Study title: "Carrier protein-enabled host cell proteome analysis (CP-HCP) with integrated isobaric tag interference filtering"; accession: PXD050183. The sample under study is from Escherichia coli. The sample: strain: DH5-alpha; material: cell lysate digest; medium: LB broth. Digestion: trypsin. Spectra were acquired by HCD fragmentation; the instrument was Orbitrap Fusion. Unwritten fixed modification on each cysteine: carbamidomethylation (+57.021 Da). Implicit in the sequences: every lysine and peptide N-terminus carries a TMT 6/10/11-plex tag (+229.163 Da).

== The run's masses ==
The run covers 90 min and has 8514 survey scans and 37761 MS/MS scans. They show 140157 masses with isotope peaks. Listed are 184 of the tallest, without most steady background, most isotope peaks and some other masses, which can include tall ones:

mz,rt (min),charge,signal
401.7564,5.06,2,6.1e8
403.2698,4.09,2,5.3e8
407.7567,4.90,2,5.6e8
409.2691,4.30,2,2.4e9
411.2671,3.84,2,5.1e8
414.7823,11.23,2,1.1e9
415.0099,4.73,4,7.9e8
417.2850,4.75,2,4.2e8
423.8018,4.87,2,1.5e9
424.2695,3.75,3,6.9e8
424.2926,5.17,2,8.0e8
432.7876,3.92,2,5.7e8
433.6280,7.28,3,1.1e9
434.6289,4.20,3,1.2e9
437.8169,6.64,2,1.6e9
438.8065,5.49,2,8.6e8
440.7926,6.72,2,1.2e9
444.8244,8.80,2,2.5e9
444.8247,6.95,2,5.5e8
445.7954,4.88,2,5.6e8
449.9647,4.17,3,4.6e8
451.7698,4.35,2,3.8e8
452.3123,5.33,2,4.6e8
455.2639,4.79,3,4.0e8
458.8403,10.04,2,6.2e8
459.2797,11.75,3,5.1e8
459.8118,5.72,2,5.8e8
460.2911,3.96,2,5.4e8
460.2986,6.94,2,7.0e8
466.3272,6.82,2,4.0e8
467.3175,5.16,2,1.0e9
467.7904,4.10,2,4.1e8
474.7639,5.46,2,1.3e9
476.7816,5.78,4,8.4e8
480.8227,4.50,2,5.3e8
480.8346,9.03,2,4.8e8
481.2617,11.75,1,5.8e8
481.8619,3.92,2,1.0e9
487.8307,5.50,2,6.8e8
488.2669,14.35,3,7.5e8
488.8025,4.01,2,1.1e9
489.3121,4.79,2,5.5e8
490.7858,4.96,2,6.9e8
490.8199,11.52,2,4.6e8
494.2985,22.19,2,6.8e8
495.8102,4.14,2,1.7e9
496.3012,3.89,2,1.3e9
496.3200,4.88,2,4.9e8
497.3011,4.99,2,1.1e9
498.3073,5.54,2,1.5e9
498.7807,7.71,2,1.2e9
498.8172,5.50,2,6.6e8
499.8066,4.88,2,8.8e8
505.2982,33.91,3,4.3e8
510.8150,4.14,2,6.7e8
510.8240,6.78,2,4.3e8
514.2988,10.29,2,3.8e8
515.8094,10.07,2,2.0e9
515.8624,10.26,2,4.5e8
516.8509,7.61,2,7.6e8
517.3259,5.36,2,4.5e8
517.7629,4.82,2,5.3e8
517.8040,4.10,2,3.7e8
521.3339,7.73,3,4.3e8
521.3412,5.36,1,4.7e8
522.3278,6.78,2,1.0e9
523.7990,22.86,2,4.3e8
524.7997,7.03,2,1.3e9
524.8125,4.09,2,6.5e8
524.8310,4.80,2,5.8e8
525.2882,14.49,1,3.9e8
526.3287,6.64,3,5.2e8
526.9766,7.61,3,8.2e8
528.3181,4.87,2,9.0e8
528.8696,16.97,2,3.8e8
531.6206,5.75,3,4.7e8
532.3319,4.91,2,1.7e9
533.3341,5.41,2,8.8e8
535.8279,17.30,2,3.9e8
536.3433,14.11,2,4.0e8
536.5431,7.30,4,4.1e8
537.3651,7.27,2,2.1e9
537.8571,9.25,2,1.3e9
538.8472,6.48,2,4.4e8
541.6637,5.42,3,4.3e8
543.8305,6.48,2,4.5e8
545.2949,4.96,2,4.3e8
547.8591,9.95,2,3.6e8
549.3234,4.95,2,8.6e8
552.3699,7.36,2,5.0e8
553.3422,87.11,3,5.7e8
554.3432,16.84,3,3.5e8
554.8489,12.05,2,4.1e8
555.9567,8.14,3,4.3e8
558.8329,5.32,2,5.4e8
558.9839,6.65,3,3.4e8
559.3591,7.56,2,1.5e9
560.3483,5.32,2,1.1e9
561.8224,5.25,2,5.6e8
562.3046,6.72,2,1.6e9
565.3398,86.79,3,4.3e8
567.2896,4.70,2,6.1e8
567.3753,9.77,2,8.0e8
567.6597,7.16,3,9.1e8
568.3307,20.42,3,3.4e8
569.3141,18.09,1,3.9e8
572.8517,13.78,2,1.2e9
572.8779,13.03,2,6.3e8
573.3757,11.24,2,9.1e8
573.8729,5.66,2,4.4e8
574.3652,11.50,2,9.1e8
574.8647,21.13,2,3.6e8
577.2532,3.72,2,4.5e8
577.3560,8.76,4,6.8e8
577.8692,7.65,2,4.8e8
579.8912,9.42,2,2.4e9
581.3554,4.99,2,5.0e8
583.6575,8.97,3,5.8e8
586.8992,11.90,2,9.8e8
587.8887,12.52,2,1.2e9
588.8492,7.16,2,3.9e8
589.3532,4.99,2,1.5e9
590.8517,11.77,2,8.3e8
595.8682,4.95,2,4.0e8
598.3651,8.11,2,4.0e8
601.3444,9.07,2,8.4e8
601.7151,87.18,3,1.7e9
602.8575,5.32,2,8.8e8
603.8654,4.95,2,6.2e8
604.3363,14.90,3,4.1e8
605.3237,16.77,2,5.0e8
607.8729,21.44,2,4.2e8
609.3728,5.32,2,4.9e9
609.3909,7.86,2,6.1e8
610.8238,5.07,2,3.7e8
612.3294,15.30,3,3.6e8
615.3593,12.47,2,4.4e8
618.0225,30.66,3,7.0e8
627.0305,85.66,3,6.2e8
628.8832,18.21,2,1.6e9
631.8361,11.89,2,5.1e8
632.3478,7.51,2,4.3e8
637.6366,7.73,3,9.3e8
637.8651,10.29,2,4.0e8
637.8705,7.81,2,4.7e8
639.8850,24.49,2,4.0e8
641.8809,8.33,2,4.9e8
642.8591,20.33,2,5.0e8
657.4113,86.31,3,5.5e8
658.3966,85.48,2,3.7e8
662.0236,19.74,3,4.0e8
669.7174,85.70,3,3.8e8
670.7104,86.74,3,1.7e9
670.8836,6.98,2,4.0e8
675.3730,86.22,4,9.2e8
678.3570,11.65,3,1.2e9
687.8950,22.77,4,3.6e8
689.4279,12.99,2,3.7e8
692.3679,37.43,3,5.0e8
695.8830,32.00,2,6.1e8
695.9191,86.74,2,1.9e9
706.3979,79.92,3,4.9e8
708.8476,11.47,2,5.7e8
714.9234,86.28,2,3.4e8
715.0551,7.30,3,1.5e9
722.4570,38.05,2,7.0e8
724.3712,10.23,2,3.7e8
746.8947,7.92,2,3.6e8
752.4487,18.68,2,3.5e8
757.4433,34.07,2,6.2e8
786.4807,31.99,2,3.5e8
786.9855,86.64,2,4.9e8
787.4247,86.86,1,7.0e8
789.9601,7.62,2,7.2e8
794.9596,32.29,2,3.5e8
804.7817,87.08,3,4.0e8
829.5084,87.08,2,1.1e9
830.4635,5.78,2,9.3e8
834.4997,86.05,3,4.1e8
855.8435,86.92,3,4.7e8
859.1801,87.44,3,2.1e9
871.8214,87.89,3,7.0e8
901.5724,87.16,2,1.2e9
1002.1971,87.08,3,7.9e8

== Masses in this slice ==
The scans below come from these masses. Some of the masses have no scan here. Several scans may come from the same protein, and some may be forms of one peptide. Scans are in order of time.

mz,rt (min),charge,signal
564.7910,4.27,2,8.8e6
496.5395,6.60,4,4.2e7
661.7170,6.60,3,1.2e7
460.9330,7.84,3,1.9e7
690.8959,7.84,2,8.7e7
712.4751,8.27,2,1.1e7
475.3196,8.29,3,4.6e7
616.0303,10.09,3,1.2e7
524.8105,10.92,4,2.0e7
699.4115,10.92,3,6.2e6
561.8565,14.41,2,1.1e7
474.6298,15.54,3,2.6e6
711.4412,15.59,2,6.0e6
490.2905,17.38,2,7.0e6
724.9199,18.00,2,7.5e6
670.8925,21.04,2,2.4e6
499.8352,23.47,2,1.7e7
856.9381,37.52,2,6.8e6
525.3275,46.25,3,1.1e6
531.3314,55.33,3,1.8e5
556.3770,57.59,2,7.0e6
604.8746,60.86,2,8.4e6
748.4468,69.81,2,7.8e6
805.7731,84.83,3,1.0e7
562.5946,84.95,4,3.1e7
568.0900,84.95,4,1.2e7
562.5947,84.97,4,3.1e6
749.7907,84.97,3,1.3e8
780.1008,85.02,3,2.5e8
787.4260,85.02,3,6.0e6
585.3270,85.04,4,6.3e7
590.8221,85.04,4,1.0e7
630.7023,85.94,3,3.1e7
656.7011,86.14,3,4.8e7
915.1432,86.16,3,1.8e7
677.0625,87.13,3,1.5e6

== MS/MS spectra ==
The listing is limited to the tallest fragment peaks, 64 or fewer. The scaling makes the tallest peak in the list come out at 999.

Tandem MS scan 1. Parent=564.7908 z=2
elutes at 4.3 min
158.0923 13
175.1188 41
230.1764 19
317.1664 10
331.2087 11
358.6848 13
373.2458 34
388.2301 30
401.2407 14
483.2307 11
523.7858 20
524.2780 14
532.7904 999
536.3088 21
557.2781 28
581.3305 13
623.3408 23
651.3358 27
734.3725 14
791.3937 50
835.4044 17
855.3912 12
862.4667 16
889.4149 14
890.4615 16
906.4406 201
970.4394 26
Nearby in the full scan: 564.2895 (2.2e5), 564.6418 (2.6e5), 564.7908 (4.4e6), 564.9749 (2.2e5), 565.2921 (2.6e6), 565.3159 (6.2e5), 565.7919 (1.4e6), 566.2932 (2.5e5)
Peaks accounted for: y1 (175.1188); y3 (331.2087); b2 (401.2407); b4 (651.3358); b6 (855.3912); y1-NH3 (158.0923); b5-CH4SO (734.3725); b6-CH4SO (791.3937); b7-CH4SO (890.4615); a2 (373.2458); a3 (536.3088); a4 (623.3408); prec-CH4SO++ (532.7904)
Rank 1: GNYSM[Oxidation]GVR (confidence 90%)
From: Large ribosomal subunit protein uL5 (rplE, P62401)

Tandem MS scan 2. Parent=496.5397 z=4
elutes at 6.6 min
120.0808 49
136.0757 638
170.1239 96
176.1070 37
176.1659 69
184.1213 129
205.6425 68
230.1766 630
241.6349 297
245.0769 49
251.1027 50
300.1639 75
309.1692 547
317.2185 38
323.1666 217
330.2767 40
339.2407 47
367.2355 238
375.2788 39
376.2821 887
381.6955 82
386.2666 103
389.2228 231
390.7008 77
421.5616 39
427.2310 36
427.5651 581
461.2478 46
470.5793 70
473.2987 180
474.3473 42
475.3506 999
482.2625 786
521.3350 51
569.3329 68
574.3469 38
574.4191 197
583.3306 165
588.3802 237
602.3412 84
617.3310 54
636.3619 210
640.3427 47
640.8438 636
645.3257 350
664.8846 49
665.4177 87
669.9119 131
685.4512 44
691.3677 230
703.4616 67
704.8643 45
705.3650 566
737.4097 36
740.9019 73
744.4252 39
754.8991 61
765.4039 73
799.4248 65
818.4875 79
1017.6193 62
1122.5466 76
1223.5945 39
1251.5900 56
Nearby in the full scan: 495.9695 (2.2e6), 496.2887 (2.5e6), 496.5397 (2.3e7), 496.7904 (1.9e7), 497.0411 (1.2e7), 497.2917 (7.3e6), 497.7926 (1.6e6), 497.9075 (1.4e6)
Peaks accounted for: y1 (376.2821); y2 (475.3506); y3 (574.4191); y4 (703.4616); y5 (818.4875); y6++ (588.3802); y7++ (669.9119); b1 (367.2355); b1++ (184.1213); b2 (482.2625); b2++ (241.6349); b3 (645.3257); b3++ (323.1666); b5++ (583.3306); b5+++ (389.2228); b6++ (640.8438); b6+++ (427.5651); b7++ (705.3650); b7+++ (470.5793); b8++ (754.8991); y4-H2O (685.4512); a1 (339.2407); a3 (617.3310); internal-KD (473.2987); internal-YK (521.3350); internal-KDE (602.3412); internal-YKD (636.3619); internal-YKDE (765.4039); internal-DYYK (799.4248); immonium Y (136.0757)
Rank 1: HDYYKDEVVK (confidence 99%)
From: Large ribosomal subunit protein uL5 (rplE, P62401)

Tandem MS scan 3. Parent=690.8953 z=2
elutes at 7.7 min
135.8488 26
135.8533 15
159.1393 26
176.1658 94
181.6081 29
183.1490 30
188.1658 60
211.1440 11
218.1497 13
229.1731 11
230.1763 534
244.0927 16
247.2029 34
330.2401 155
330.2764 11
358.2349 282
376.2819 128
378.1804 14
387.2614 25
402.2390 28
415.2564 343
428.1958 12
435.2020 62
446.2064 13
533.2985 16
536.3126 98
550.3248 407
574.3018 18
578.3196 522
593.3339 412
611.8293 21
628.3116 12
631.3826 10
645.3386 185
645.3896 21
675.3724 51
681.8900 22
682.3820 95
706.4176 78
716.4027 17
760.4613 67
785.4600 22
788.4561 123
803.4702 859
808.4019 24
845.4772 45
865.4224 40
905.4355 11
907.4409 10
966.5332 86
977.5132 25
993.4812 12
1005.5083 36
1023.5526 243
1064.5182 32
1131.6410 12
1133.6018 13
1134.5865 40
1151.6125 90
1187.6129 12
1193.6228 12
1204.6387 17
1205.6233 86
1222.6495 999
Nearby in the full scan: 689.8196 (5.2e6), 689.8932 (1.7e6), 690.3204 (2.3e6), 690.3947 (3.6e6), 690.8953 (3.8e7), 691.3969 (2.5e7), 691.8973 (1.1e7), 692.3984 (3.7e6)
Peaks accounted for: y1 (376.2819); y2 (536.3126); y3 (593.3339); y4 (706.4176); y5 (803.4702); y5++ (402.2390); y6 (966.5332); y7 (1023.5526); b1 (358.2349); b2 (415.2564); b3 (578.3196); b4 (675.3724); b5 (788.4561); b6 (845.4772); b7 (1005.5083); a1 (330.2401); a2 (387.2614); a3 (550.3248); a5 (760.4613); a7 (977.5132); prec-H2O++ (681.8900); prec-NH3++ (682.3820); internal-PI-CO (183.1490); internal-PI (211.1440)
Rank 1: QGYPIGCK (confidence 99%)
From: Large ribosomal subunit protein uL5 (rplE, P62401)

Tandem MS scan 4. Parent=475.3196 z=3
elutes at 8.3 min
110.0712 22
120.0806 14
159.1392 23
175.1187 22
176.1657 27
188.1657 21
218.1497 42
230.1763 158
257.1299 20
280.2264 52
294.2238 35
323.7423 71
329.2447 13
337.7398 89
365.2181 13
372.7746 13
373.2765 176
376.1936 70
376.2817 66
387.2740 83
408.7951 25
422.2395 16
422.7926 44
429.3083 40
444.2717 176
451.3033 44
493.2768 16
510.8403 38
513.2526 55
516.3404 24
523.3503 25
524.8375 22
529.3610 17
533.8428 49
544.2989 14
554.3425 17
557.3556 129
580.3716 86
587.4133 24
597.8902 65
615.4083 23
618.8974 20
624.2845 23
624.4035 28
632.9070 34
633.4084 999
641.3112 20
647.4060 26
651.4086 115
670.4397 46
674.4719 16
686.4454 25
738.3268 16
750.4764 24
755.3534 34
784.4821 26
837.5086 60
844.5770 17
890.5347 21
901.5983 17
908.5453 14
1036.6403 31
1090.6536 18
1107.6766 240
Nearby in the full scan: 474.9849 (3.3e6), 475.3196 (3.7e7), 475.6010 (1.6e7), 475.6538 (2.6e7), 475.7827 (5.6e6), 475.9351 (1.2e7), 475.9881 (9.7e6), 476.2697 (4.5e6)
Peaks accounted for: y1 (376.2817); y2 (523.3503); y3 (580.3716); y4 (651.4086); y5 (750.4764); y6 (837.5086); b1++ (294.2238); b2 (674.4719); b2++ (337.7398); b3++ (387.2740); b4 (844.5770); b4++ (422.7926); b5 (901.5983); b5++ (451.3033); b6++ (524.8375); immonium F (120.0806)
Rank 1: KSVAGFK (confidence 99%)
From: Large ribosomal subunit protein uL5 (rplE, P62401)

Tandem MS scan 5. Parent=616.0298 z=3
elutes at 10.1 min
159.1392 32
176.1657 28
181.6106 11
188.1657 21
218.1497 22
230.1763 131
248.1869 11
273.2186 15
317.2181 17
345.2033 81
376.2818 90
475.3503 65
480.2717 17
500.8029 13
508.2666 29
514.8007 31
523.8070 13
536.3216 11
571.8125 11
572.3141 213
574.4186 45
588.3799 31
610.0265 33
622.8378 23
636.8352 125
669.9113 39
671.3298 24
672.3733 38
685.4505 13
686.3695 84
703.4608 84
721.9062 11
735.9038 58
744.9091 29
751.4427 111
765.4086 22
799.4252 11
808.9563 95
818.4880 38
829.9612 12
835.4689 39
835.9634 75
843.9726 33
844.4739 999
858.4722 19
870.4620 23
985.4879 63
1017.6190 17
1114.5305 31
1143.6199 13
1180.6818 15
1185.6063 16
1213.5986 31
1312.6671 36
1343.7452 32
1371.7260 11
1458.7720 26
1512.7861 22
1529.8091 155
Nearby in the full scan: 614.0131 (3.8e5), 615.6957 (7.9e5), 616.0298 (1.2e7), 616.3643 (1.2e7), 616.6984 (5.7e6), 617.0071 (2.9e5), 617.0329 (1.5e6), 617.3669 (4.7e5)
Against scan 2, the neutral mass is about 137.06 Da lighter. Recurring here: scan 2's y1, y2, y3, y4, y5, y6++ and y7++. Moved by the same mass, divided by the ion's charge: that scan's b2 to 345.2033 (b1 here), b3 to 508.2666 (b2 here), b5++ to 514.8007 (b4++ here), b6++ to 572.3141 (b5++ here), b7++ to 636.8352 (b6++ here).
Peaks accounted for: y1 (376.2818); y2 (475.3503); y3 (574.4186); y4 (703.4608); y5 (818.4880); y6++ (588.3799); y7++ (669.9113); y8++ (751.4427); b1 (345.2033); b2 (508.2666); b3 (671.3298); b4++ (514.8007); b5 (1143.6199); b5++ (572.3141); b6++ (636.8352); b7 (1371.7260); b7++ (686.3695); b8++ (735.9038); y4-H2O (685.4505); a2 (480.2717); a7 (1343.7452); prec-H2O+++ (610.0265); internal-YKDE (765.4086); internal-YYKD (799.4252)
Rank 1: DYYKDEVVK (confidence 99%)
From: Large ribosomal subunit protein uL5 (rplE, P62401)

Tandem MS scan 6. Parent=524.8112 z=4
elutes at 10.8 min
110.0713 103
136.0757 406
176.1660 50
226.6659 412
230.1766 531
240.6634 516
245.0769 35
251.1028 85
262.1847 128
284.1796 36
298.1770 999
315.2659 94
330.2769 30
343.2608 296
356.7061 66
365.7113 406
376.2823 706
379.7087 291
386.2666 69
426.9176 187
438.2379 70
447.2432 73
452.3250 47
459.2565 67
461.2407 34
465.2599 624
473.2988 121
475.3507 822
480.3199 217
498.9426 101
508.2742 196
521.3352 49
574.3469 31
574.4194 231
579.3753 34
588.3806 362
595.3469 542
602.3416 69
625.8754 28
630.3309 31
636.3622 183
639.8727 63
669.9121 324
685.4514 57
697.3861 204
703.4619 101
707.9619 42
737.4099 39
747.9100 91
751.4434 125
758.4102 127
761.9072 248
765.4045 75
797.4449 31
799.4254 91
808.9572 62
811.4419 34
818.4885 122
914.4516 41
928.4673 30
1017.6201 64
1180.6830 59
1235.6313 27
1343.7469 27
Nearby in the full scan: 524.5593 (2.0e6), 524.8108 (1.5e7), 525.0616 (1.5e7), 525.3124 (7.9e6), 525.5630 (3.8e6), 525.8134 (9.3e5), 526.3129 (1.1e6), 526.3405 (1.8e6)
Relative to scan 2, the neutral mass is about 113.09 Da heavier. Shared peaks include that scan's y1, y2, y3, y4, y5, y6++ and y7++. Moved by the same mass, divided by the ion's charge: that scan's b1 to 480.3199 (b2 here), b1++ to 240.6634 (b2++ here), b2 to 595.3469 (b3 here), b2++ to 298.1770 (b3++ here), b3 to 758.4102 (b4 here).
Peaks accounted for: y1 (376.2823); y2 (475.3507); y3 (574.4194); y4 (703.4619); y5 (818.4885); y6++ (588.3806); y7++ (669.9121); y8++ (751.4434); y9++ (808.9572); b1 (343.2608); b2 (480.3199); b2++ (240.6634); b3 (595.3469); b3++ (298.1770); b4 (758.4102); b4++ (379.7087); b5++ (461.2407); b6++ (639.8727); b6+++ (426.9176); b7++ (697.3861); b7+++ (465.2599); b8++ (761.9072); b8+++ (508.2742); b9++ (811.4419); y4-H2O (685.4514); y6-H2O++ (579.3753); a1 (315.2659); a2 (452.3250); internal-DE (245.0769); internal-KD (473.2988); internal-YK (521.3352); internal-KDE (602.3416); internal-YKD (636.3622); internal-YKDE (765.4045); internal-DYYK (799.4254); immonium H (110.0713); immonium Y (136.0757)
Rank 1: LHDYYKDEVVK (confidence 99%)
From: Large ribosomal subunit protein uL5 (rplE, P62401)

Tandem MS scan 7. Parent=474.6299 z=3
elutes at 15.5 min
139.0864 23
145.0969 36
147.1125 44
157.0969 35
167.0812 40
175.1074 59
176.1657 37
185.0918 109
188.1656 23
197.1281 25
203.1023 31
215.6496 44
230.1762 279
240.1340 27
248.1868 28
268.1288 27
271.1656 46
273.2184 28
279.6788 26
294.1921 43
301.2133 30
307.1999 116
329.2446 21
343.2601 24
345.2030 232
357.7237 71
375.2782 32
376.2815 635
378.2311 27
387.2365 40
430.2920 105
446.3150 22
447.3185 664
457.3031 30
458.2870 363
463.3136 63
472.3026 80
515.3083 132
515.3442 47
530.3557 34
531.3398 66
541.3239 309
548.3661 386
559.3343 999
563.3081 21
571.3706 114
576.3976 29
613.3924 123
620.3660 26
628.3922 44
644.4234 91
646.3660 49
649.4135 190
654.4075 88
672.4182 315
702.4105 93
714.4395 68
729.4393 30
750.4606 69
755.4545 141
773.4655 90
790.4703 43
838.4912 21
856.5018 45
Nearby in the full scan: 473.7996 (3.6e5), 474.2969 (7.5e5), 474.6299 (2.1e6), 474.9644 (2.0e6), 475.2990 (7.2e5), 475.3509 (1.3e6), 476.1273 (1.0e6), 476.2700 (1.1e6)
Peaks accounted for: y1 (376.2815); y2 (447.3185); y3 (548.3661); y4 (649.4135); y5 (750.4606); b1 (345.2030); b2 (458.2870); b3 (559.3343); b4 (672.4182); b5 (773.4655); y2-NH3++ (215.6496); y3-H2O (530.3557); b3-H2O (541.3239); b4-H2O (654.4075); b5-H2O (755.4545); b6-H2O (856.5018); a2 (430.2920); a3 (531.3398); a4 (644.4234)
Rank 1: DITITTTAK (confidence 99%)
From: Large ribosomal subunit protein uL5 (rplE, P62401)

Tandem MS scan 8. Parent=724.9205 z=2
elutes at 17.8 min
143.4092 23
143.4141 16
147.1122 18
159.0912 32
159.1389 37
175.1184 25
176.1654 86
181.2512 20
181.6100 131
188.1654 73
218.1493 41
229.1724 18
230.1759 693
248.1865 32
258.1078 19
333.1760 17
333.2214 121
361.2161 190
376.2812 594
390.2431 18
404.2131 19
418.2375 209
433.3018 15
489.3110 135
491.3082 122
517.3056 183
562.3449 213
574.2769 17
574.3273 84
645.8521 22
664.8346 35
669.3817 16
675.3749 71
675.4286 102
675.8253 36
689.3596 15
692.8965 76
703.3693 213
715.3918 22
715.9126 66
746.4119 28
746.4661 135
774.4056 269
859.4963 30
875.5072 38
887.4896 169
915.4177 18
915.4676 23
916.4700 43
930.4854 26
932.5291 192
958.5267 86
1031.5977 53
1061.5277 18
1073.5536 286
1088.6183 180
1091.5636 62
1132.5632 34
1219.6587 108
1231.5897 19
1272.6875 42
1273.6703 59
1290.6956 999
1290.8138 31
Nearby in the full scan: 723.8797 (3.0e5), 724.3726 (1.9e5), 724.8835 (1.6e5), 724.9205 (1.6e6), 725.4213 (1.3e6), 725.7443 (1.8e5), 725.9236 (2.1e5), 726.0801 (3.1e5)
Peaks accounted for: y1 (376.2812); y2 (491.3082); y3 (562.3449); y4 (675.4286); y5 (746.4661); y6 (875.5072); y7 (932.5291); y8 (1031.5977); y9 (1088.6183); b1 (361.2161); b2 (418.2375); b3 (517.3056); b4 (574.3273); b5 (703.3693); b6 (774.4056); b7 (887.4896); b8 (958.5267); b9 (1073.5536); a1 (333.2214); a2 (390.2431); a3 (489.3110); a5 (675.3749); a6 (746.4119); a7 (859.4963); prec-H2O++ (715.9126); internal-GEA (258.1078)
Rank 1: MGVGEAIADK (confidence 99%)
From: Large ribosomal subunit protein uL5 (rplE, P62401)

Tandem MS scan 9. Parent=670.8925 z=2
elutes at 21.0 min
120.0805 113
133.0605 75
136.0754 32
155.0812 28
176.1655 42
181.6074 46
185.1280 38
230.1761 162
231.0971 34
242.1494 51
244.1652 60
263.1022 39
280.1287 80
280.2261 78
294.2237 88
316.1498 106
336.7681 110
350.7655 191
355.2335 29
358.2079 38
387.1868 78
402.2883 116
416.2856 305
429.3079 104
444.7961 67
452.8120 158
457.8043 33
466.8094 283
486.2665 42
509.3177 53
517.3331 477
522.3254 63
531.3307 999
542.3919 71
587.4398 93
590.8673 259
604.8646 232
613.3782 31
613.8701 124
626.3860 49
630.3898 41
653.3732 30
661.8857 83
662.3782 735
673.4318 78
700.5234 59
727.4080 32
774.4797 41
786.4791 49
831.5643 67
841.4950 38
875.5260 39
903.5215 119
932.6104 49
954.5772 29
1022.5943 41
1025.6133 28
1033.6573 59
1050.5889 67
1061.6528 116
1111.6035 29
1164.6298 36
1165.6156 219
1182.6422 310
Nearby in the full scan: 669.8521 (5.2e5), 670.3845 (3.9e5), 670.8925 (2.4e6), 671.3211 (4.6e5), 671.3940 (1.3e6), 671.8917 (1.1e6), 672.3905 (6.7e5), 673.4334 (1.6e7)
Peaks accounted for: y1 (133.0605); y2 (280.1287); b1 (587.4398); b2 (700.5234); b3 (831.5643); b4 (932.6104); b4++ (466.8094); b5 (1061.6528); b5++ (531.3307); b6++ (604.8646); y2-NH3 (263.1022); b4-H2O++ (457.8043); b5-H2O++ (522.3254); a5 (1033.6573); prec-H2O++ (661.8857); prec-NH3++ (662.3782); immonium F (120.0805)
Rank 1: KLMTEFN (confidence 98%)
From: Large ribosomal subunit protein uL5 (rplE, P62401)

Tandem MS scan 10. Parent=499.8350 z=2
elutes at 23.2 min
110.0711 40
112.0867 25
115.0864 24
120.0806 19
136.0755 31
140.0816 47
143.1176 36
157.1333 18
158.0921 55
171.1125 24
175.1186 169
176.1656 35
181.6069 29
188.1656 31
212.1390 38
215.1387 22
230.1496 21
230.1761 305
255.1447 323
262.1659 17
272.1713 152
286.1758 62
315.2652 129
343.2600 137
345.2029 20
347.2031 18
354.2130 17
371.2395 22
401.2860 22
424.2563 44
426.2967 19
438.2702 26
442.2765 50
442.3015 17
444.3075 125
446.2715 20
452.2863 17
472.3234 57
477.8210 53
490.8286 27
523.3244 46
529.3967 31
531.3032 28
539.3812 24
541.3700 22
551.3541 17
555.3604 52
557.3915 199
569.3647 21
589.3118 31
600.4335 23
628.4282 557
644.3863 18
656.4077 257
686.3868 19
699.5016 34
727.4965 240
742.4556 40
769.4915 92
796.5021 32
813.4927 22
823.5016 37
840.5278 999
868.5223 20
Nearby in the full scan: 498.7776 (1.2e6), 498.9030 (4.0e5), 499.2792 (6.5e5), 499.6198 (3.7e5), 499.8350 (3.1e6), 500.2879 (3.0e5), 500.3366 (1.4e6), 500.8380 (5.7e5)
Peaks accounted for: y1 (175.1186); y2 (272.1713); y3 (371.2395); y4 (442.2765); y5 (555.3604); y6 (656.4077); b4 (628.4282); b5 (727.4965); y1-NH3 (158.0921); y2-NH3 (255.1447); y3-NH3 (354.2130); prec-H2O++ (490.8286); internal-AV-CO (143.1176); internal-AV (171.1125); internal-TI (215.1387); internal-TIA (286.1758); immonium R-NH3 (112.0867)
Rank 1: ITIAVPR (confidence 99%)
From: Large ribosomal subunit protein uL5 (rplE, P62401)

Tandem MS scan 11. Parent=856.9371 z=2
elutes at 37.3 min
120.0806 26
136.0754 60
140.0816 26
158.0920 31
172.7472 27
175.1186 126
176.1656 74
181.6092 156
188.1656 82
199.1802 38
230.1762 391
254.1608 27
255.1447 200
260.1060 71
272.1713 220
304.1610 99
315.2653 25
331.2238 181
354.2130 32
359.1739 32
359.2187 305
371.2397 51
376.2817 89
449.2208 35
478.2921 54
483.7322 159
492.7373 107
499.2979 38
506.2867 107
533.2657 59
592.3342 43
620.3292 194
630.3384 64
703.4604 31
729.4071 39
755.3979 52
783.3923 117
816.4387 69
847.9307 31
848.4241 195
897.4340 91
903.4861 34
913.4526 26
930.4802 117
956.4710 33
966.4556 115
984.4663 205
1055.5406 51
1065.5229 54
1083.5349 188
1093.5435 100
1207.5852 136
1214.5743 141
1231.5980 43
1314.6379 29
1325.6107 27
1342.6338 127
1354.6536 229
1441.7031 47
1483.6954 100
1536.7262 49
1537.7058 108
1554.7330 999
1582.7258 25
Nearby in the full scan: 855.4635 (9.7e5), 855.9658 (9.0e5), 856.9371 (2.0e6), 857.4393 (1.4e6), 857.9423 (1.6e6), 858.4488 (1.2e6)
Peaks accounted for: y1 (175.1186); y2 (272.1713); y3 (371.2397); y4 (499.2979); y5 (630.3384); y6 (729.4071); y7 (816.4387); y8 (930.4802); y9 (1093.5435); y10 (1207.5852); y11 (1354.6536); b1 (359.2187); b2 (506.2867); b3 (620.3292); b4 (783.3923); b5 (897.4340); b6 (984.4663); b7 (1083.5349); b8 (1214.5743); b9 (1342.6338); b10 (1441.7031); y1-NH3 (158.0920); y2-H2O (254.1608); y2-NH3 (255.1447); y3-NH3 (354.2130); y8-NH3 (913.4526); b6-H2O (966.4556); b7-H2O (1065.5229); b9-NH3 (1325.6107); a2 (478.2921); a3 (592.3342); a6 (956.4710); a7 (1055.5406); a9 (1314.6379); prec-H2O++ (847.9307); prec-NH3++ (848.4241); internal-MQ (260.1060); internal-VMQ (359.1739); immonium F (120.0806); immonium Y (136.0754)
Rank 1: EFNYNSVMQVPR (confidence 99%)
From: Large ribosomal subunit protein uL5 (rplE, P62401)

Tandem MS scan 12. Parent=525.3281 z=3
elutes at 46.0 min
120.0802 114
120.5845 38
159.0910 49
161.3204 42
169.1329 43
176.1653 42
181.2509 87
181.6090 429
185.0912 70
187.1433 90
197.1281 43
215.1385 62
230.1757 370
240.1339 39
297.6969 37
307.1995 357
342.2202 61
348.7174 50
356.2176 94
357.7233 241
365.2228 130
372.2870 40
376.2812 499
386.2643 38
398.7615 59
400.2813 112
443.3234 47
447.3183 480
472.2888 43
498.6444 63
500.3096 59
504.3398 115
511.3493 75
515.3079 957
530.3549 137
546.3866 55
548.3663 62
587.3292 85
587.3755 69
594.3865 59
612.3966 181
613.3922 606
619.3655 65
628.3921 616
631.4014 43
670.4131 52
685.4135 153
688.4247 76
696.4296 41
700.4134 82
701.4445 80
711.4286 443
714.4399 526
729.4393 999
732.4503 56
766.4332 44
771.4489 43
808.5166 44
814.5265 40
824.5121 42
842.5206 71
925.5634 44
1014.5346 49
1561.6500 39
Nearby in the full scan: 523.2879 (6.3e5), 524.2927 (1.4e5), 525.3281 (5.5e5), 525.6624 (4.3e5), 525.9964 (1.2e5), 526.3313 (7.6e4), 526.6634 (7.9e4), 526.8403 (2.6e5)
Compared with scan 7, this peptide measures about 152.09 Da heavier. Shared peaks include scan 7's y1, y2 and y3.
Peaks accounted for: y1 (376.2812); y2 (447.3183); y3 (548.3663); y4 (631.4014); y5 (732.4503); b2 (400.2813); b3 (515.3079); b4 (628.3921); b5 (729.4393); b6 (842.5206); y3-H2O (530.3549); y4-H2O (613.3922); y4-H2O++ (307.1995); y5-H2O (714.4399); y5-H2O++ (357.7233); b5-H2O (711.4286); b6-H2O (824.5121); b7-H2O (925.5634); a2 (372.2870); a5 (701.4445); a6 (814.5265)
Rank 1: GLDITITT[Dehydrated]TAK (confidence 55%) / GLDITITTT[Dehydrated]AK (confidence 35%)
From: Large ribosomal subunit protein uL5 (rplE, P62401)

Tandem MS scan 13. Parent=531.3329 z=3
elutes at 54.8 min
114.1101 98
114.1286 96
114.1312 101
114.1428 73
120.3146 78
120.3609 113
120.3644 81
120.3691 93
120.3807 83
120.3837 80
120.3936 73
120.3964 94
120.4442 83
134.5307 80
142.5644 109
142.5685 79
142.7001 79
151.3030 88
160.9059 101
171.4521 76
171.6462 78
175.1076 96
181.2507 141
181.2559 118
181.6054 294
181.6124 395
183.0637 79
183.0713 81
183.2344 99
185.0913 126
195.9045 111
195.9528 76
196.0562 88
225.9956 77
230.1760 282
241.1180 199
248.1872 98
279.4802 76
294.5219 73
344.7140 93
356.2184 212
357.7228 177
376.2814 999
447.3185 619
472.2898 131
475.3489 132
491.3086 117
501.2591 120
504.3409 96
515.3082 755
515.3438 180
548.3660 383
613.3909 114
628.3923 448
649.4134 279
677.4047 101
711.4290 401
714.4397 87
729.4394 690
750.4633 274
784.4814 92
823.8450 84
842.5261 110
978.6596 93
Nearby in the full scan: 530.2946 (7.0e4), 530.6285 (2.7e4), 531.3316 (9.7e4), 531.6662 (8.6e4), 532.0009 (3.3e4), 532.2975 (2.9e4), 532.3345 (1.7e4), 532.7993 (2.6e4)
Against scan 7, the neutral mass is about 170.11 Da heavier. The peaks in common include that scan's y1, y2, y3, y4 and y5. Moved by the same mass: scan 7's b1 to 515.3082 (b3 here), b2 to 628.3923 (b4 here), b3 to 729.4394 (b5 here), b4 to 842.5261 (b6 here).
Peaks accounted for: y1 (376.2814); y2 (447.3185); y3 (548.3660); y4 (649.4134); y5 (750.4633); b3 (515.3082); b4 (628.3923); b5 (729.4394); b6 (842.5261); b5-H2O (711.4290)
Rank 1: GLDITITTTAK (confidence 99%)
From: Large ribosomal subunit protein uL5 (rplE, P62401)

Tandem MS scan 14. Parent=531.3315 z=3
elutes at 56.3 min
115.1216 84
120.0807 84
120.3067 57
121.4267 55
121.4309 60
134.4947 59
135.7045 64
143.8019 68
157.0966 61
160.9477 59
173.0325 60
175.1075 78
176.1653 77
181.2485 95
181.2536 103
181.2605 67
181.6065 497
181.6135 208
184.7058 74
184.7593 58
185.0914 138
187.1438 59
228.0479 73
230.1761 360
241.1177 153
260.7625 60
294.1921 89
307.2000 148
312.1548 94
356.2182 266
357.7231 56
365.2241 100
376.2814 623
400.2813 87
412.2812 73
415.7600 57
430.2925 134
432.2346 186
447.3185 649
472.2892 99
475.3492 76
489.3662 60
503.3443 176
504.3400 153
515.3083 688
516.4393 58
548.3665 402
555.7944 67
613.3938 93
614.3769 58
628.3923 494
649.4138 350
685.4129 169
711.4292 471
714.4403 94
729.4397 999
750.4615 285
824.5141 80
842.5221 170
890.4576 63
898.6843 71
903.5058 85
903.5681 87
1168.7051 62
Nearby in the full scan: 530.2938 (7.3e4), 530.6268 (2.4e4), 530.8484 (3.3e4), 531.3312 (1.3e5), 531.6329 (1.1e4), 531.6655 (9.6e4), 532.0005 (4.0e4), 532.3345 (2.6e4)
The same precursor as scan 13, but 2 min later. Recurring here: scan 13's b4, b5, b6, y1, y2, y3, y4 and y5.
Peaks accounted for: y1 (376.2814); y2 (447.3185); y3 (548.3665); y4 (649.4138); y5 (750.4615); b2 (400.2813); b3 (515.3083); b4 (628.3923); b5 (729.4397); b6 (842.5221); y2-NH3 (430.2925); b5-H2O (711.4292); b6-H2O (824.5141)
Rank 1: GLDITITTTAK (confidence 99%)
From: Large ribosomal subunit protein uL5 (rplE, P62401)

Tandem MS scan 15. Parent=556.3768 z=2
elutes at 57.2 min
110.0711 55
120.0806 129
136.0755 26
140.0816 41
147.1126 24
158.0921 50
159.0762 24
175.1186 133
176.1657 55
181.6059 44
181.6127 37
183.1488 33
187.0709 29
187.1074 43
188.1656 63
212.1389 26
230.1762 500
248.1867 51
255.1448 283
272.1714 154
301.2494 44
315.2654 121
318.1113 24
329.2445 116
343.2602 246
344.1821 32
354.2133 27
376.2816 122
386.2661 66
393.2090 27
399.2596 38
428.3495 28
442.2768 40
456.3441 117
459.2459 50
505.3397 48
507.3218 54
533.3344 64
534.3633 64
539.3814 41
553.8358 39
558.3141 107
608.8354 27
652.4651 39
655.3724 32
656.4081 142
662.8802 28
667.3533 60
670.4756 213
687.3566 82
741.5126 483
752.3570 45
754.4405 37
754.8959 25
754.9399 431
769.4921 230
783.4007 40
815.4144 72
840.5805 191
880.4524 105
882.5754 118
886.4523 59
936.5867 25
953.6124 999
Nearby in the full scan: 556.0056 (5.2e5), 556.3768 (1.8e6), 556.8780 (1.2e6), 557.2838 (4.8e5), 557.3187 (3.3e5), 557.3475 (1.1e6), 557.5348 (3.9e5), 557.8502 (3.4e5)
Against scan 10, this peptide measures about 113.08 Da heavier. Shared peaks include scan 10's y1, y2, y4 and y6. Moved by the same mass: that scan's b4 to 741.5126 (b5 here), b5 to 840.5805 (b6 here).
Peaks accounted for: y1 (175.1186); y2 (272.1714); y4 (442.2768); y6 (656.4081); y7 (769.4921); b1 (343.2602); b2 (456.3441); b4 (670.4756); b5 (741.5126); b6 (840.5805); y1-NH3 (158.0921); y2-NH3 (255.1448); y3-NH3 (354.2133); b3-H2O (539.3814); b4-H2O (652.4651); a1 (315.2654); a2 (428.3495); internal-ITIA (399.2596)
Rank 1: LITIAVPR (confidence 98%)
From: Large ribosomal subunit protein uL5 (rplE, P62401)

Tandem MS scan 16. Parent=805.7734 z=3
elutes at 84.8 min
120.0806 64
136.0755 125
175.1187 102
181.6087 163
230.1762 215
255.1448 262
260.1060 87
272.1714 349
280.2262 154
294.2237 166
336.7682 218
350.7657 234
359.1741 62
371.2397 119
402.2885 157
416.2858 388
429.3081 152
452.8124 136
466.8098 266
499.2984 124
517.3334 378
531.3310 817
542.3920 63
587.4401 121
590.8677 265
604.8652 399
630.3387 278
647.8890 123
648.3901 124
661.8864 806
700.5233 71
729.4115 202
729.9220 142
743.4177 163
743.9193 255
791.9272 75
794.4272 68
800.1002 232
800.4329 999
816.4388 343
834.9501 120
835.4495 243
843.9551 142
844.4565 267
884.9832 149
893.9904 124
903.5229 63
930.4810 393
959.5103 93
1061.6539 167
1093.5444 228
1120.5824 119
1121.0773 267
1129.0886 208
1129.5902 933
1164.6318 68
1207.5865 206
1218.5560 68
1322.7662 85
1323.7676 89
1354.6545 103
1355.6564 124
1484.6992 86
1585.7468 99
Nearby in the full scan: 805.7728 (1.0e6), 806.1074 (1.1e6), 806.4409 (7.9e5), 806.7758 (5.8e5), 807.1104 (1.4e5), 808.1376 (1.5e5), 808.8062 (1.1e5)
Against scan 11, the neutral mass is about 702.44 Da heavier. The peaks in common include scan 11's y4, y5, y6, y7, y8, y9, y10 and y11. Moved by the same mass: that scan's b1 to 1061.6539 (b5 here), b3 to 1322.7662 (b7 here).
Peaks accounted for: y1 (175.1187); y2 (272.1714); y3 (371.2397); y4 (499.2984); y5 (630.3387); y6 (729.4115); y7 (816.4388); y8 (930.4810); y9 (1093.5444); y10 (1207.5865); y11 (1354.6545); b2 (700.5233); b2++ (350.7657); b3++ (416.2858); b4++ (466.8098); b5 (1061.6539); b5++ (531.3310); b6++ (604.8652); b7 (1322.7662); b7++ (661.8864); b8++ (743.4177); b9++ (800.4329); b10++ (843.9551); b15++ (1121.0773); y2-NH3 (255.1448); b9-NH3++ (791.9272); b10-H2O++ (834.9501); b10-NH3++ (835.4495); b11-NH3++ (884.9832); prec-NH3+++ (800.1002); internal-MQ (260.1060); internal-VMQ (359.1741); immonium F (120.0806); immonium Y (136.0755); b8++ 13C (743.9193); b10++ 13C (844.4565); b7 13C (1323.7676); y11 13C (1355.6564)
Rank 1: KLMTEFNYNSVMQVPR (confidence 99%)
From: Large ribosomal subunit protein uL5 (rplE, P62401)

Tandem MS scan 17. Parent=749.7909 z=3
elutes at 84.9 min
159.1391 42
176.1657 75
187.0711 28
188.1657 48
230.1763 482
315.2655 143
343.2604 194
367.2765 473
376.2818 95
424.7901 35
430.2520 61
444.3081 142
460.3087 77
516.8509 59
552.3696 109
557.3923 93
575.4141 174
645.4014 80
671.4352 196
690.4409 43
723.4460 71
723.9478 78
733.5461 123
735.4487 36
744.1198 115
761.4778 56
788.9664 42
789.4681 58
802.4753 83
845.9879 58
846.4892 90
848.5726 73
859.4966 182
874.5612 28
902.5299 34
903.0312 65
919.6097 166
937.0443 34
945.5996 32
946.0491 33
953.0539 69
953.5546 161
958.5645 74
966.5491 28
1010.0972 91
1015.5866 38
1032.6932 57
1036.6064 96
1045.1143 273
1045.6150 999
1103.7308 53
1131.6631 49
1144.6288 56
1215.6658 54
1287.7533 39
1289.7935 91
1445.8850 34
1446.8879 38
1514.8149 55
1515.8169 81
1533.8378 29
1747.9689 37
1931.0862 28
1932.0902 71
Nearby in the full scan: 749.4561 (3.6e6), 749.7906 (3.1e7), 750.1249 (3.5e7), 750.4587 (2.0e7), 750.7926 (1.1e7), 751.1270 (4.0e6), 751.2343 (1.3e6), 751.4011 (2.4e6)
Peaks accounted for: y1 (376.2818); y2 (733.5461); y2++ (367.2765); y3 (848.5726); y3++ (424.7901); y4 (919.6097); y4++ (460.3087); y5 (1032.6932); y5++ (516.8509); y6 (1103.7308); y6++ (552.3696); y8 (1289.7935); y8++ (645.4014); y10 (1445.8850); y10++ (723.4460); y11++ (788.9664); y12++ (845.9879); y13++ (902.5299); y14++ (953.0539); b1 (343.2604); b2 (444.3081); b3 (557.3923); b4 (671.4352); b5 (802.4753); b6 (859.4966); b7 (958.5645); b8 (1015.5866); b9 (1144.6288); b10 (1215.6658); b13 (1514.8149); a1 (315.2655); prec-NH3+++ (744.1198); internal-GE (187.0711); y10++ 13C (723.9478); y11++ 13C (789.4681); y12++ 13C (846.4892); y13++ 13C (903.0312); y10 13C (1446.8879); b13 13C (1515.8169)
Rank 1: ITLNMGVGEAIADKK (confidence 99%)
From: Large ribosomal subunit protein uL5 (rplE, P62401)

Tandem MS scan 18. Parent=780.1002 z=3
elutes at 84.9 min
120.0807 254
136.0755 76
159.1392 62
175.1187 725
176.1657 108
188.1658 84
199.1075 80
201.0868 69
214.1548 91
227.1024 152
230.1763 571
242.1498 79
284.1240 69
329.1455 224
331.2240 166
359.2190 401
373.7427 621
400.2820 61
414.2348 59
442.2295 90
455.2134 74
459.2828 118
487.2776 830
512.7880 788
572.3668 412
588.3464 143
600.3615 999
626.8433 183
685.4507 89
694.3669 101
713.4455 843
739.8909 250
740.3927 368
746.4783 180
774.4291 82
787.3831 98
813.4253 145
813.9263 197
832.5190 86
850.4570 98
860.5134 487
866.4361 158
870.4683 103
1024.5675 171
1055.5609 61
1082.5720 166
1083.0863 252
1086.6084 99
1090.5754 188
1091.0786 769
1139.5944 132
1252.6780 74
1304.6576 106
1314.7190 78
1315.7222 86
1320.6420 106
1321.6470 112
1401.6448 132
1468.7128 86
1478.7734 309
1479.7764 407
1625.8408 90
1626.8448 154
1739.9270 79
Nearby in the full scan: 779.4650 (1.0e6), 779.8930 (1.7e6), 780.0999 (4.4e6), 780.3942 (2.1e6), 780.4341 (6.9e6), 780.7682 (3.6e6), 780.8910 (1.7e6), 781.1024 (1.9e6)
Peaks accounted for: y1 (175.1187); y4 (746.4783); y4++ (373.7427); y6 (1024.5675); y6++ (512.7880); y7 (1139.5944); y8 (1252.6780); y8++ (626.8433); y10 (1478.7734); y10++ (739.8909); y11 (1625.8408); y11++ (813.4253); b1 (359.2190); b2 (487.2776); b3 (600.3615); b4 (713.4455); b5 (860.5134); b7 (1086.6084); b9 (1314.7190); a1 (331.2240); a2 (459.2828); a3 (572.3668); a4 (685.4507); a5 (832.5190); prec-NH3+++ (774.4291); internal-PE-CO (199.1075); internal-QI-CO (214.1548); internal-PE (227.1024); internal-QI (242.1498); internal-PEID (455.2134); immonium F (120.0807); immonium Y (136.0755); y10++ 13C (740.3927); y11++ 13C (813.9263); b9 13C (1315.7222); y10 13C (1479.7764); y11 13C (1626.8448)
Rank 1: EQIIFPEIDYDKVDR (confidence 99%)
From: Large ribosomal subunit protein uL5 (rplE, P62401)

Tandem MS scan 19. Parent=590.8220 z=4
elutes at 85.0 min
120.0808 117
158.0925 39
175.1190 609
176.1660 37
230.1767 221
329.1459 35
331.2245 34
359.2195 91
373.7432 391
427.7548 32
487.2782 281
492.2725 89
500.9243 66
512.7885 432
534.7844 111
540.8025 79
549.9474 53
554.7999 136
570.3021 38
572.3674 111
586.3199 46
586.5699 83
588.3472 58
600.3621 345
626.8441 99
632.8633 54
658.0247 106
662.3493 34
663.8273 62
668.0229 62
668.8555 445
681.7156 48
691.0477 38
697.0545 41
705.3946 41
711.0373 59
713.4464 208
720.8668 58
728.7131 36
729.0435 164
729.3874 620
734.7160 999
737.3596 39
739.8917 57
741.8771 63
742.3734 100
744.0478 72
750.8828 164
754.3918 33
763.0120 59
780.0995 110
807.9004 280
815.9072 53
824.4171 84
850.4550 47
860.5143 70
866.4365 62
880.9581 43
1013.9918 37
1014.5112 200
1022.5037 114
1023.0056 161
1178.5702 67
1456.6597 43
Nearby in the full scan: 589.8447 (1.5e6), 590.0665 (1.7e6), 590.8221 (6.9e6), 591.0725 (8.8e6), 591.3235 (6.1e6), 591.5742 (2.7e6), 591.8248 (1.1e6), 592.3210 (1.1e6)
Compared with scan 18, the neutral mass is about 21.98 Da heavier. Shared peaks include scan 18's b2, b3, b4, b5, y1, y4++, y6++ and y8++. Shifted by that mass, divided by the ion's charge: scan 18's y10++ to 750.8828, y11++ to 824.4171.
Peaks accounted for: y1 (175.1190); y4++ (373.7432); y6++ (512.7885); y7++ (570.3021); y8++ (626.8441); y10++ (750.8828); y10+++ (500.9243); y11++ (824.4171); y11+++ (549.9474); y12++ (880.9581); y14+++ (668.0229); b1 (359.2195); b2 (487.2782); b3 (600.3621); b4 (713.4464); b5 (860.5143); y1-NH3 (158.0925); y10-H2O++ (741.8771); y10-NH3++ (742.3734); y11-NH3++ (815.9072); a1 (331.2245); a3 (572.3674); prec-H2O++++ (586.3199); prec-NH3++++ (586.5699); immonium F (120.0808)
Rank 1: EQIIFPEIDYDKVDR and a sodium ion in place of a proton (+21.982 Da), position not fixed by the fragments (confidence 90%)
From: Large ribosomal subunit protein uL5 (rplE, P62401)

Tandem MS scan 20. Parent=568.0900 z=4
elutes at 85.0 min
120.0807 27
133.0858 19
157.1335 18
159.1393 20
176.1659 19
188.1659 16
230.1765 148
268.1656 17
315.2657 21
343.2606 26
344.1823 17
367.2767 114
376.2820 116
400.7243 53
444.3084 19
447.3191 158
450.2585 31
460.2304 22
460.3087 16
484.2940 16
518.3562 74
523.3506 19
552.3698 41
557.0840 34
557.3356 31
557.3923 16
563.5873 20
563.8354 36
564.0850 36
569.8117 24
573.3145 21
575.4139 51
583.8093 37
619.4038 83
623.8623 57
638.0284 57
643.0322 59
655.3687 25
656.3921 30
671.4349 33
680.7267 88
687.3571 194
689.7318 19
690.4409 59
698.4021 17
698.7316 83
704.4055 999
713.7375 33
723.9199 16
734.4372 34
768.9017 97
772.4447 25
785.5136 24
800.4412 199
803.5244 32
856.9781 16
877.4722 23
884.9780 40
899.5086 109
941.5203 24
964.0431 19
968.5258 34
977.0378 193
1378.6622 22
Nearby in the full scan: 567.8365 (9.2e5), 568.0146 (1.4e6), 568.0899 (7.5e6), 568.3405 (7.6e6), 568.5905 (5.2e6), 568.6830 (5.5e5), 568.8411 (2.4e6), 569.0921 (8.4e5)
Compared with scan 17, this peptide measures about 21.98 Da heavier. Recurring here: scan 17's b1, b2, b3, b4, y1, y2++, y4++ and y6++. Moved by the same mass, divided by the ion's charge: scan 17's y8++ to 656.3921, y10++ to 734.4372, y12++ to 856.9781, y14++ to 964.0431.
Peaks accounted for: y1 (376.2820); y2++ (367.2767); y4++ (460.3087); y6++ (552.3698); y8++ (656.3921); y10++ (734.4372); y12++ (856.9781); y14++ (964.0431); y14+++ (643.0322); b1 (343.2606); b2 (444.3084); b3 (557.3923); b4 (671.4349); a1 (315.2657); prec-H2O++++ (563.5873); prec-NH3++++ (563.8354); prec-NH3++++ 13C (564.0850)
Rank 1: ITLNMGVGEAIADKK with a sodium ion in place of a proton (+21.982 Da) (unlocalised) (confidence 90%)
From: Large ribosomal subunit protein uL5 (rplE, P62401)

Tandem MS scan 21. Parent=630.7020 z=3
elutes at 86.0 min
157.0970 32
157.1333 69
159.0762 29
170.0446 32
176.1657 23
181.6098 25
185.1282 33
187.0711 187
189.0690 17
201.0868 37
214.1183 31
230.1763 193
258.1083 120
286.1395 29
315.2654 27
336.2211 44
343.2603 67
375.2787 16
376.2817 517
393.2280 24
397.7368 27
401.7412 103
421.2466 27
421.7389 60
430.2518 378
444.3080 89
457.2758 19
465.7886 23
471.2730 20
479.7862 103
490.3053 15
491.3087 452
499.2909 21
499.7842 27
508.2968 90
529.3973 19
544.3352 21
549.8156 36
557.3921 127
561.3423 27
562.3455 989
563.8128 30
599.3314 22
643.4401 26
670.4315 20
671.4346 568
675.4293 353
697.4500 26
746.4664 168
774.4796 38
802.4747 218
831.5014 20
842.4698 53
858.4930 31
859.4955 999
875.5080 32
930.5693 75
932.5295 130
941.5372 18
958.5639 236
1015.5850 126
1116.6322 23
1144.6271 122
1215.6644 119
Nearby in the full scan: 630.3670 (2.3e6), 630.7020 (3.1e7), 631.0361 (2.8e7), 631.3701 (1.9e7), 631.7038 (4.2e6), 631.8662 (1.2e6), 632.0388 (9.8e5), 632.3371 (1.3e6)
Compared with scan 17, the neutral mass is about 357.27 Da lighter. The peaks in common include that scan's b4, b5, b6, b7, b8, b9, b10 and y1. Shifted by that mass: that scan's y3 to 491.3087 (y2 here), y4 to 562.3455 (y3 here), y5 to 675.4293 (y4 here), y6 to 746.4664 (y5 here), y8 to 932.5295 (y7 here).
Peaks accounted for: y1 (376.2817); y2 (491.3087); y3 (562.3455); y4 (675.4293); y5 (746.4664); y6 (875.5080); y7 (932.5295); b1 (343.2603); b2 (444.3080); b3 (557.3921); b4 (671.4346); b5 (802.4747); b6 (859.4955); b7 (958.5639); b8 (1015.5850); b9 (1144.6271); b10 (1215.6644); y3-H2O (544.3352); y6-NH3 (858.4930); b6-NH3 (842.4698); b7-NH3 (941.5372); a1 (315.2654); a3 (529.3973); a4 (643.4401); a5 (774.4796); a6 (831.5014); a7 (930.5693); a9 (1116.6322); internal-GV (157.0970); internal-AI-CO (157.1333); internal-GE-CO (159.0762); internal-AI (185.1282); internal-GE (187.0711); internal-MG (189.0690); internal-EA (201.0868); internal-GVG (214.1183); internal-GEA (258.1083); internal-VGE (286.1395)
Rank 1: ITLNMGVGEAIADK (confidence 99%)
From: Large ribosomal subunit protein uL5 (rplE, P62401)

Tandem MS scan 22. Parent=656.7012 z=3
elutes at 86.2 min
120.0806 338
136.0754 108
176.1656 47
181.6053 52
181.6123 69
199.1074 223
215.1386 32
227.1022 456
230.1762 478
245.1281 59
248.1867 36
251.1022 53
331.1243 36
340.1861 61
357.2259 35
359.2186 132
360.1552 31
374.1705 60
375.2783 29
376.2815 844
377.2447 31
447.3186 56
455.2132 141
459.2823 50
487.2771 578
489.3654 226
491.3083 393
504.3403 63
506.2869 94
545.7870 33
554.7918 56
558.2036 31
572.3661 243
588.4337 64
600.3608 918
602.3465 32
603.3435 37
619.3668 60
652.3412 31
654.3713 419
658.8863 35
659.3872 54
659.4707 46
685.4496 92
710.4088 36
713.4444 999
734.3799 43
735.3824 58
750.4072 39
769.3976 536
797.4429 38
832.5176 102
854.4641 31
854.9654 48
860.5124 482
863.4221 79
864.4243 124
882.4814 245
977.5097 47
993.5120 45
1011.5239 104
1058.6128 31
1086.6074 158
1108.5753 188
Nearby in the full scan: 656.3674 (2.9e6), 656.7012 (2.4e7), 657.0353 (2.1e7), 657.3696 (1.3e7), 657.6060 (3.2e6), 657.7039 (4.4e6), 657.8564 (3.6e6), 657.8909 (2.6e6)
Relative to scan 18, this peptide measures about 370.20 Da lighter. Shared peaks include scan 18's b1, b2, b3, b4, b5 and b7. Moved by the same mass: scan 18's y4 to 376.2815 (y1 here), y6 to 654.3713 (y3 here), y7 to 769.3976 (y4 here), y8 to 882.4814 (y5 here), y10 to 1108.5753 (y7 here).
Peaks accounted for: y1 (376.2815); y2 (491.3083); y3 (654.3713); y4 (769.3976); y5 (882.4814); y6 (1011.5239); y7 (1108.5753); y7++ (554.7918); b1 (359.2186); b2 (487.2771); b3 (600.3608); b4 (713.4444); b5 (860.5124); b7 (1086.6074); y6-H2O (993.5120); y7-H2O++ (545.7870); a2 (459.2823); a3 (572.3661); a4 (685.4496); a5 (832.5176); a7 (1058.6128); internal-PE-CO (199.1074); internal-PE (227.1022); internal-FP (245.1281); internal-PEI (340.1861); internal-FPE (374.1705); internal-PEID (455.2132); immonium F (120.0806); immonium Y (136.0754)
Rank 1: EQIIFPEIDYDK (confidence 99%)
From: Large ribosomal subunit protein uL5 (rplE, P62401)

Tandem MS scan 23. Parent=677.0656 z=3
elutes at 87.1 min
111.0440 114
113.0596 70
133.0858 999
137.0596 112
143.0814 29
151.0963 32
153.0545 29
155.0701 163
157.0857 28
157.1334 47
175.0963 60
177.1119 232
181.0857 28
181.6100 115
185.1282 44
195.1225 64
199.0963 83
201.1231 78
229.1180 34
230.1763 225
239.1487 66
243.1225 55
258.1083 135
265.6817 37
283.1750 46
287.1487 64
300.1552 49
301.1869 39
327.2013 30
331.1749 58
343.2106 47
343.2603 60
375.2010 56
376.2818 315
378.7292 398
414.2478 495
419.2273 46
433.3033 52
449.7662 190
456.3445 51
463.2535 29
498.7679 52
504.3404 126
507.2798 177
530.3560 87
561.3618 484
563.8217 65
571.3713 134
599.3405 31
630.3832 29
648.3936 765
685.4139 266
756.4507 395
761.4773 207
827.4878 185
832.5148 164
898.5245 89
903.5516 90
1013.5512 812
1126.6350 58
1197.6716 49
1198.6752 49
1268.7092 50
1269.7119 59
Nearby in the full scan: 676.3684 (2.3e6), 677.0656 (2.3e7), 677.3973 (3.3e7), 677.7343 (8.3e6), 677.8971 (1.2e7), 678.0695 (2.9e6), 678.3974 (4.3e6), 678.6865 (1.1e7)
Peaks accounted for: y1 (376.2818); y2 (504.3404); y3 (561.3618); y4 (648.3936); y5 (761.4773); y6 (832.5148); y7 (903.5516); b1 (343.2603); b2 (456.3445); b3 (571.3713); b4 (685.4139); b5 (756.4507); b6 (827.4878); b7 (898.5245); b8 (1013.5512); b9 (1126.6350); b10 (1197.6716); b11 (1268.7092); y4-H2O (630.3832); internal-AA (143.0814); internal-LA-CO (157.1334); internal-LA (185.1282); internal-IS (201.1231); internal-LD (229.1180); internal-AAD (258.1083); internal-ADL (300.1552); b10 13C (1198.6752); b11 13C (1269.7119)
Rank 1: LLDNAAADLAAISGQK (confidence 99%)
From: Large ribosomal subunit protein uL5 (rplE, P62401)

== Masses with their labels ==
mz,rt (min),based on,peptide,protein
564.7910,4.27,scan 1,GNYSM[Oxidation]GVR,rplE
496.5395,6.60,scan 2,HDYYKDEVVK,rplE
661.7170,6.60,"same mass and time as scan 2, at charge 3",HDYYKDEVVK,rplE
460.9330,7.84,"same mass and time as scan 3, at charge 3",QGYPIGCK,rplE
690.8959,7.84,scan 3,QGYPIGCK,rplE
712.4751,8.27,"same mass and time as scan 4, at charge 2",KSVAGFK,rplE
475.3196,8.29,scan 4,KSVAGFK,rplE
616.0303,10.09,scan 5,DYYKDEVVK,rplE
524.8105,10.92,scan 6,LHDYYKDEVVK,rplE
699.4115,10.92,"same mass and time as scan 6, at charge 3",LHDYYKDEVVK,rplE
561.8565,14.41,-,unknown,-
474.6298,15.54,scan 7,DITITTTAK,rplE
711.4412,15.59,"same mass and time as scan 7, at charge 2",DITITTTAK,rplE
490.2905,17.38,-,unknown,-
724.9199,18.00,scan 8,MGVGEAIADK,rplE
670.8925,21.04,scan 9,KLMTEFN,rplE
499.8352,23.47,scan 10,ITIAVPR,rplE
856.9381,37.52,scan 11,EFNYNSVMQVPR,rplE
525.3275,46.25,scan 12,GLDITITT[Dehydrated]TAK (site uncertain),rplE
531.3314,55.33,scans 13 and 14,GLDITITTTAK,rplE
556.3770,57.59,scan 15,LITIAVPR,rplE
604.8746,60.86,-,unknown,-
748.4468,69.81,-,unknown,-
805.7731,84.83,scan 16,KLMTEFNYNSVMQVPR,rplE
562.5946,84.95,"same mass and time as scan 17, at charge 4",ITLNMGVGEAIADKK,rplE
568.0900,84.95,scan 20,"ITLNMGVGEAIADKK and a sodium ion in place of a proton (+21.982 Da), position not fixed by the fragments",rplE
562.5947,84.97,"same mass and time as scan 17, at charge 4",ITLNMGVGEAIADKK,rplE
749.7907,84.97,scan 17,ITLNMGVGEAIADKK,rplE
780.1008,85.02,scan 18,EQIIFPEIDYDKVDR,rplE
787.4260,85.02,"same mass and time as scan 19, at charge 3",EQIIFPEIDYDKVDR + a sodium ion in place of a proton (+21.982 Da) (site open),rplE
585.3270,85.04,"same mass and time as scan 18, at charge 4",EQIIFPEIDYDKVDR,rplE
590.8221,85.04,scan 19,"EQIIFPEIDYDKVDR plus a sodium ion in place of a proton (+21.982 Da), site not determined",rplE
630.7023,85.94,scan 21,ITLNMGVGEAIADK,rplE
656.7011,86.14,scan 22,EQIIFPEIDYDK,rplE
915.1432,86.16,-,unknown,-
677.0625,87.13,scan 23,LLDNAAADLAAISGQK,rplE

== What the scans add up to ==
- Scans 1, 2, 3, 4, 5, 6, 7, 8, 9, 10, 11, 12, 13, 14, 15, 16, 17, 18, 19, 20, 21, 22 and 23: 19 peptides of Large ribosomal subunit protein uL5 (rplE, P62401). These scans cover residues 4-30, 34-64, 72-78, 81-88, 103-110, 126-148 and 151-161 of its 179 residues.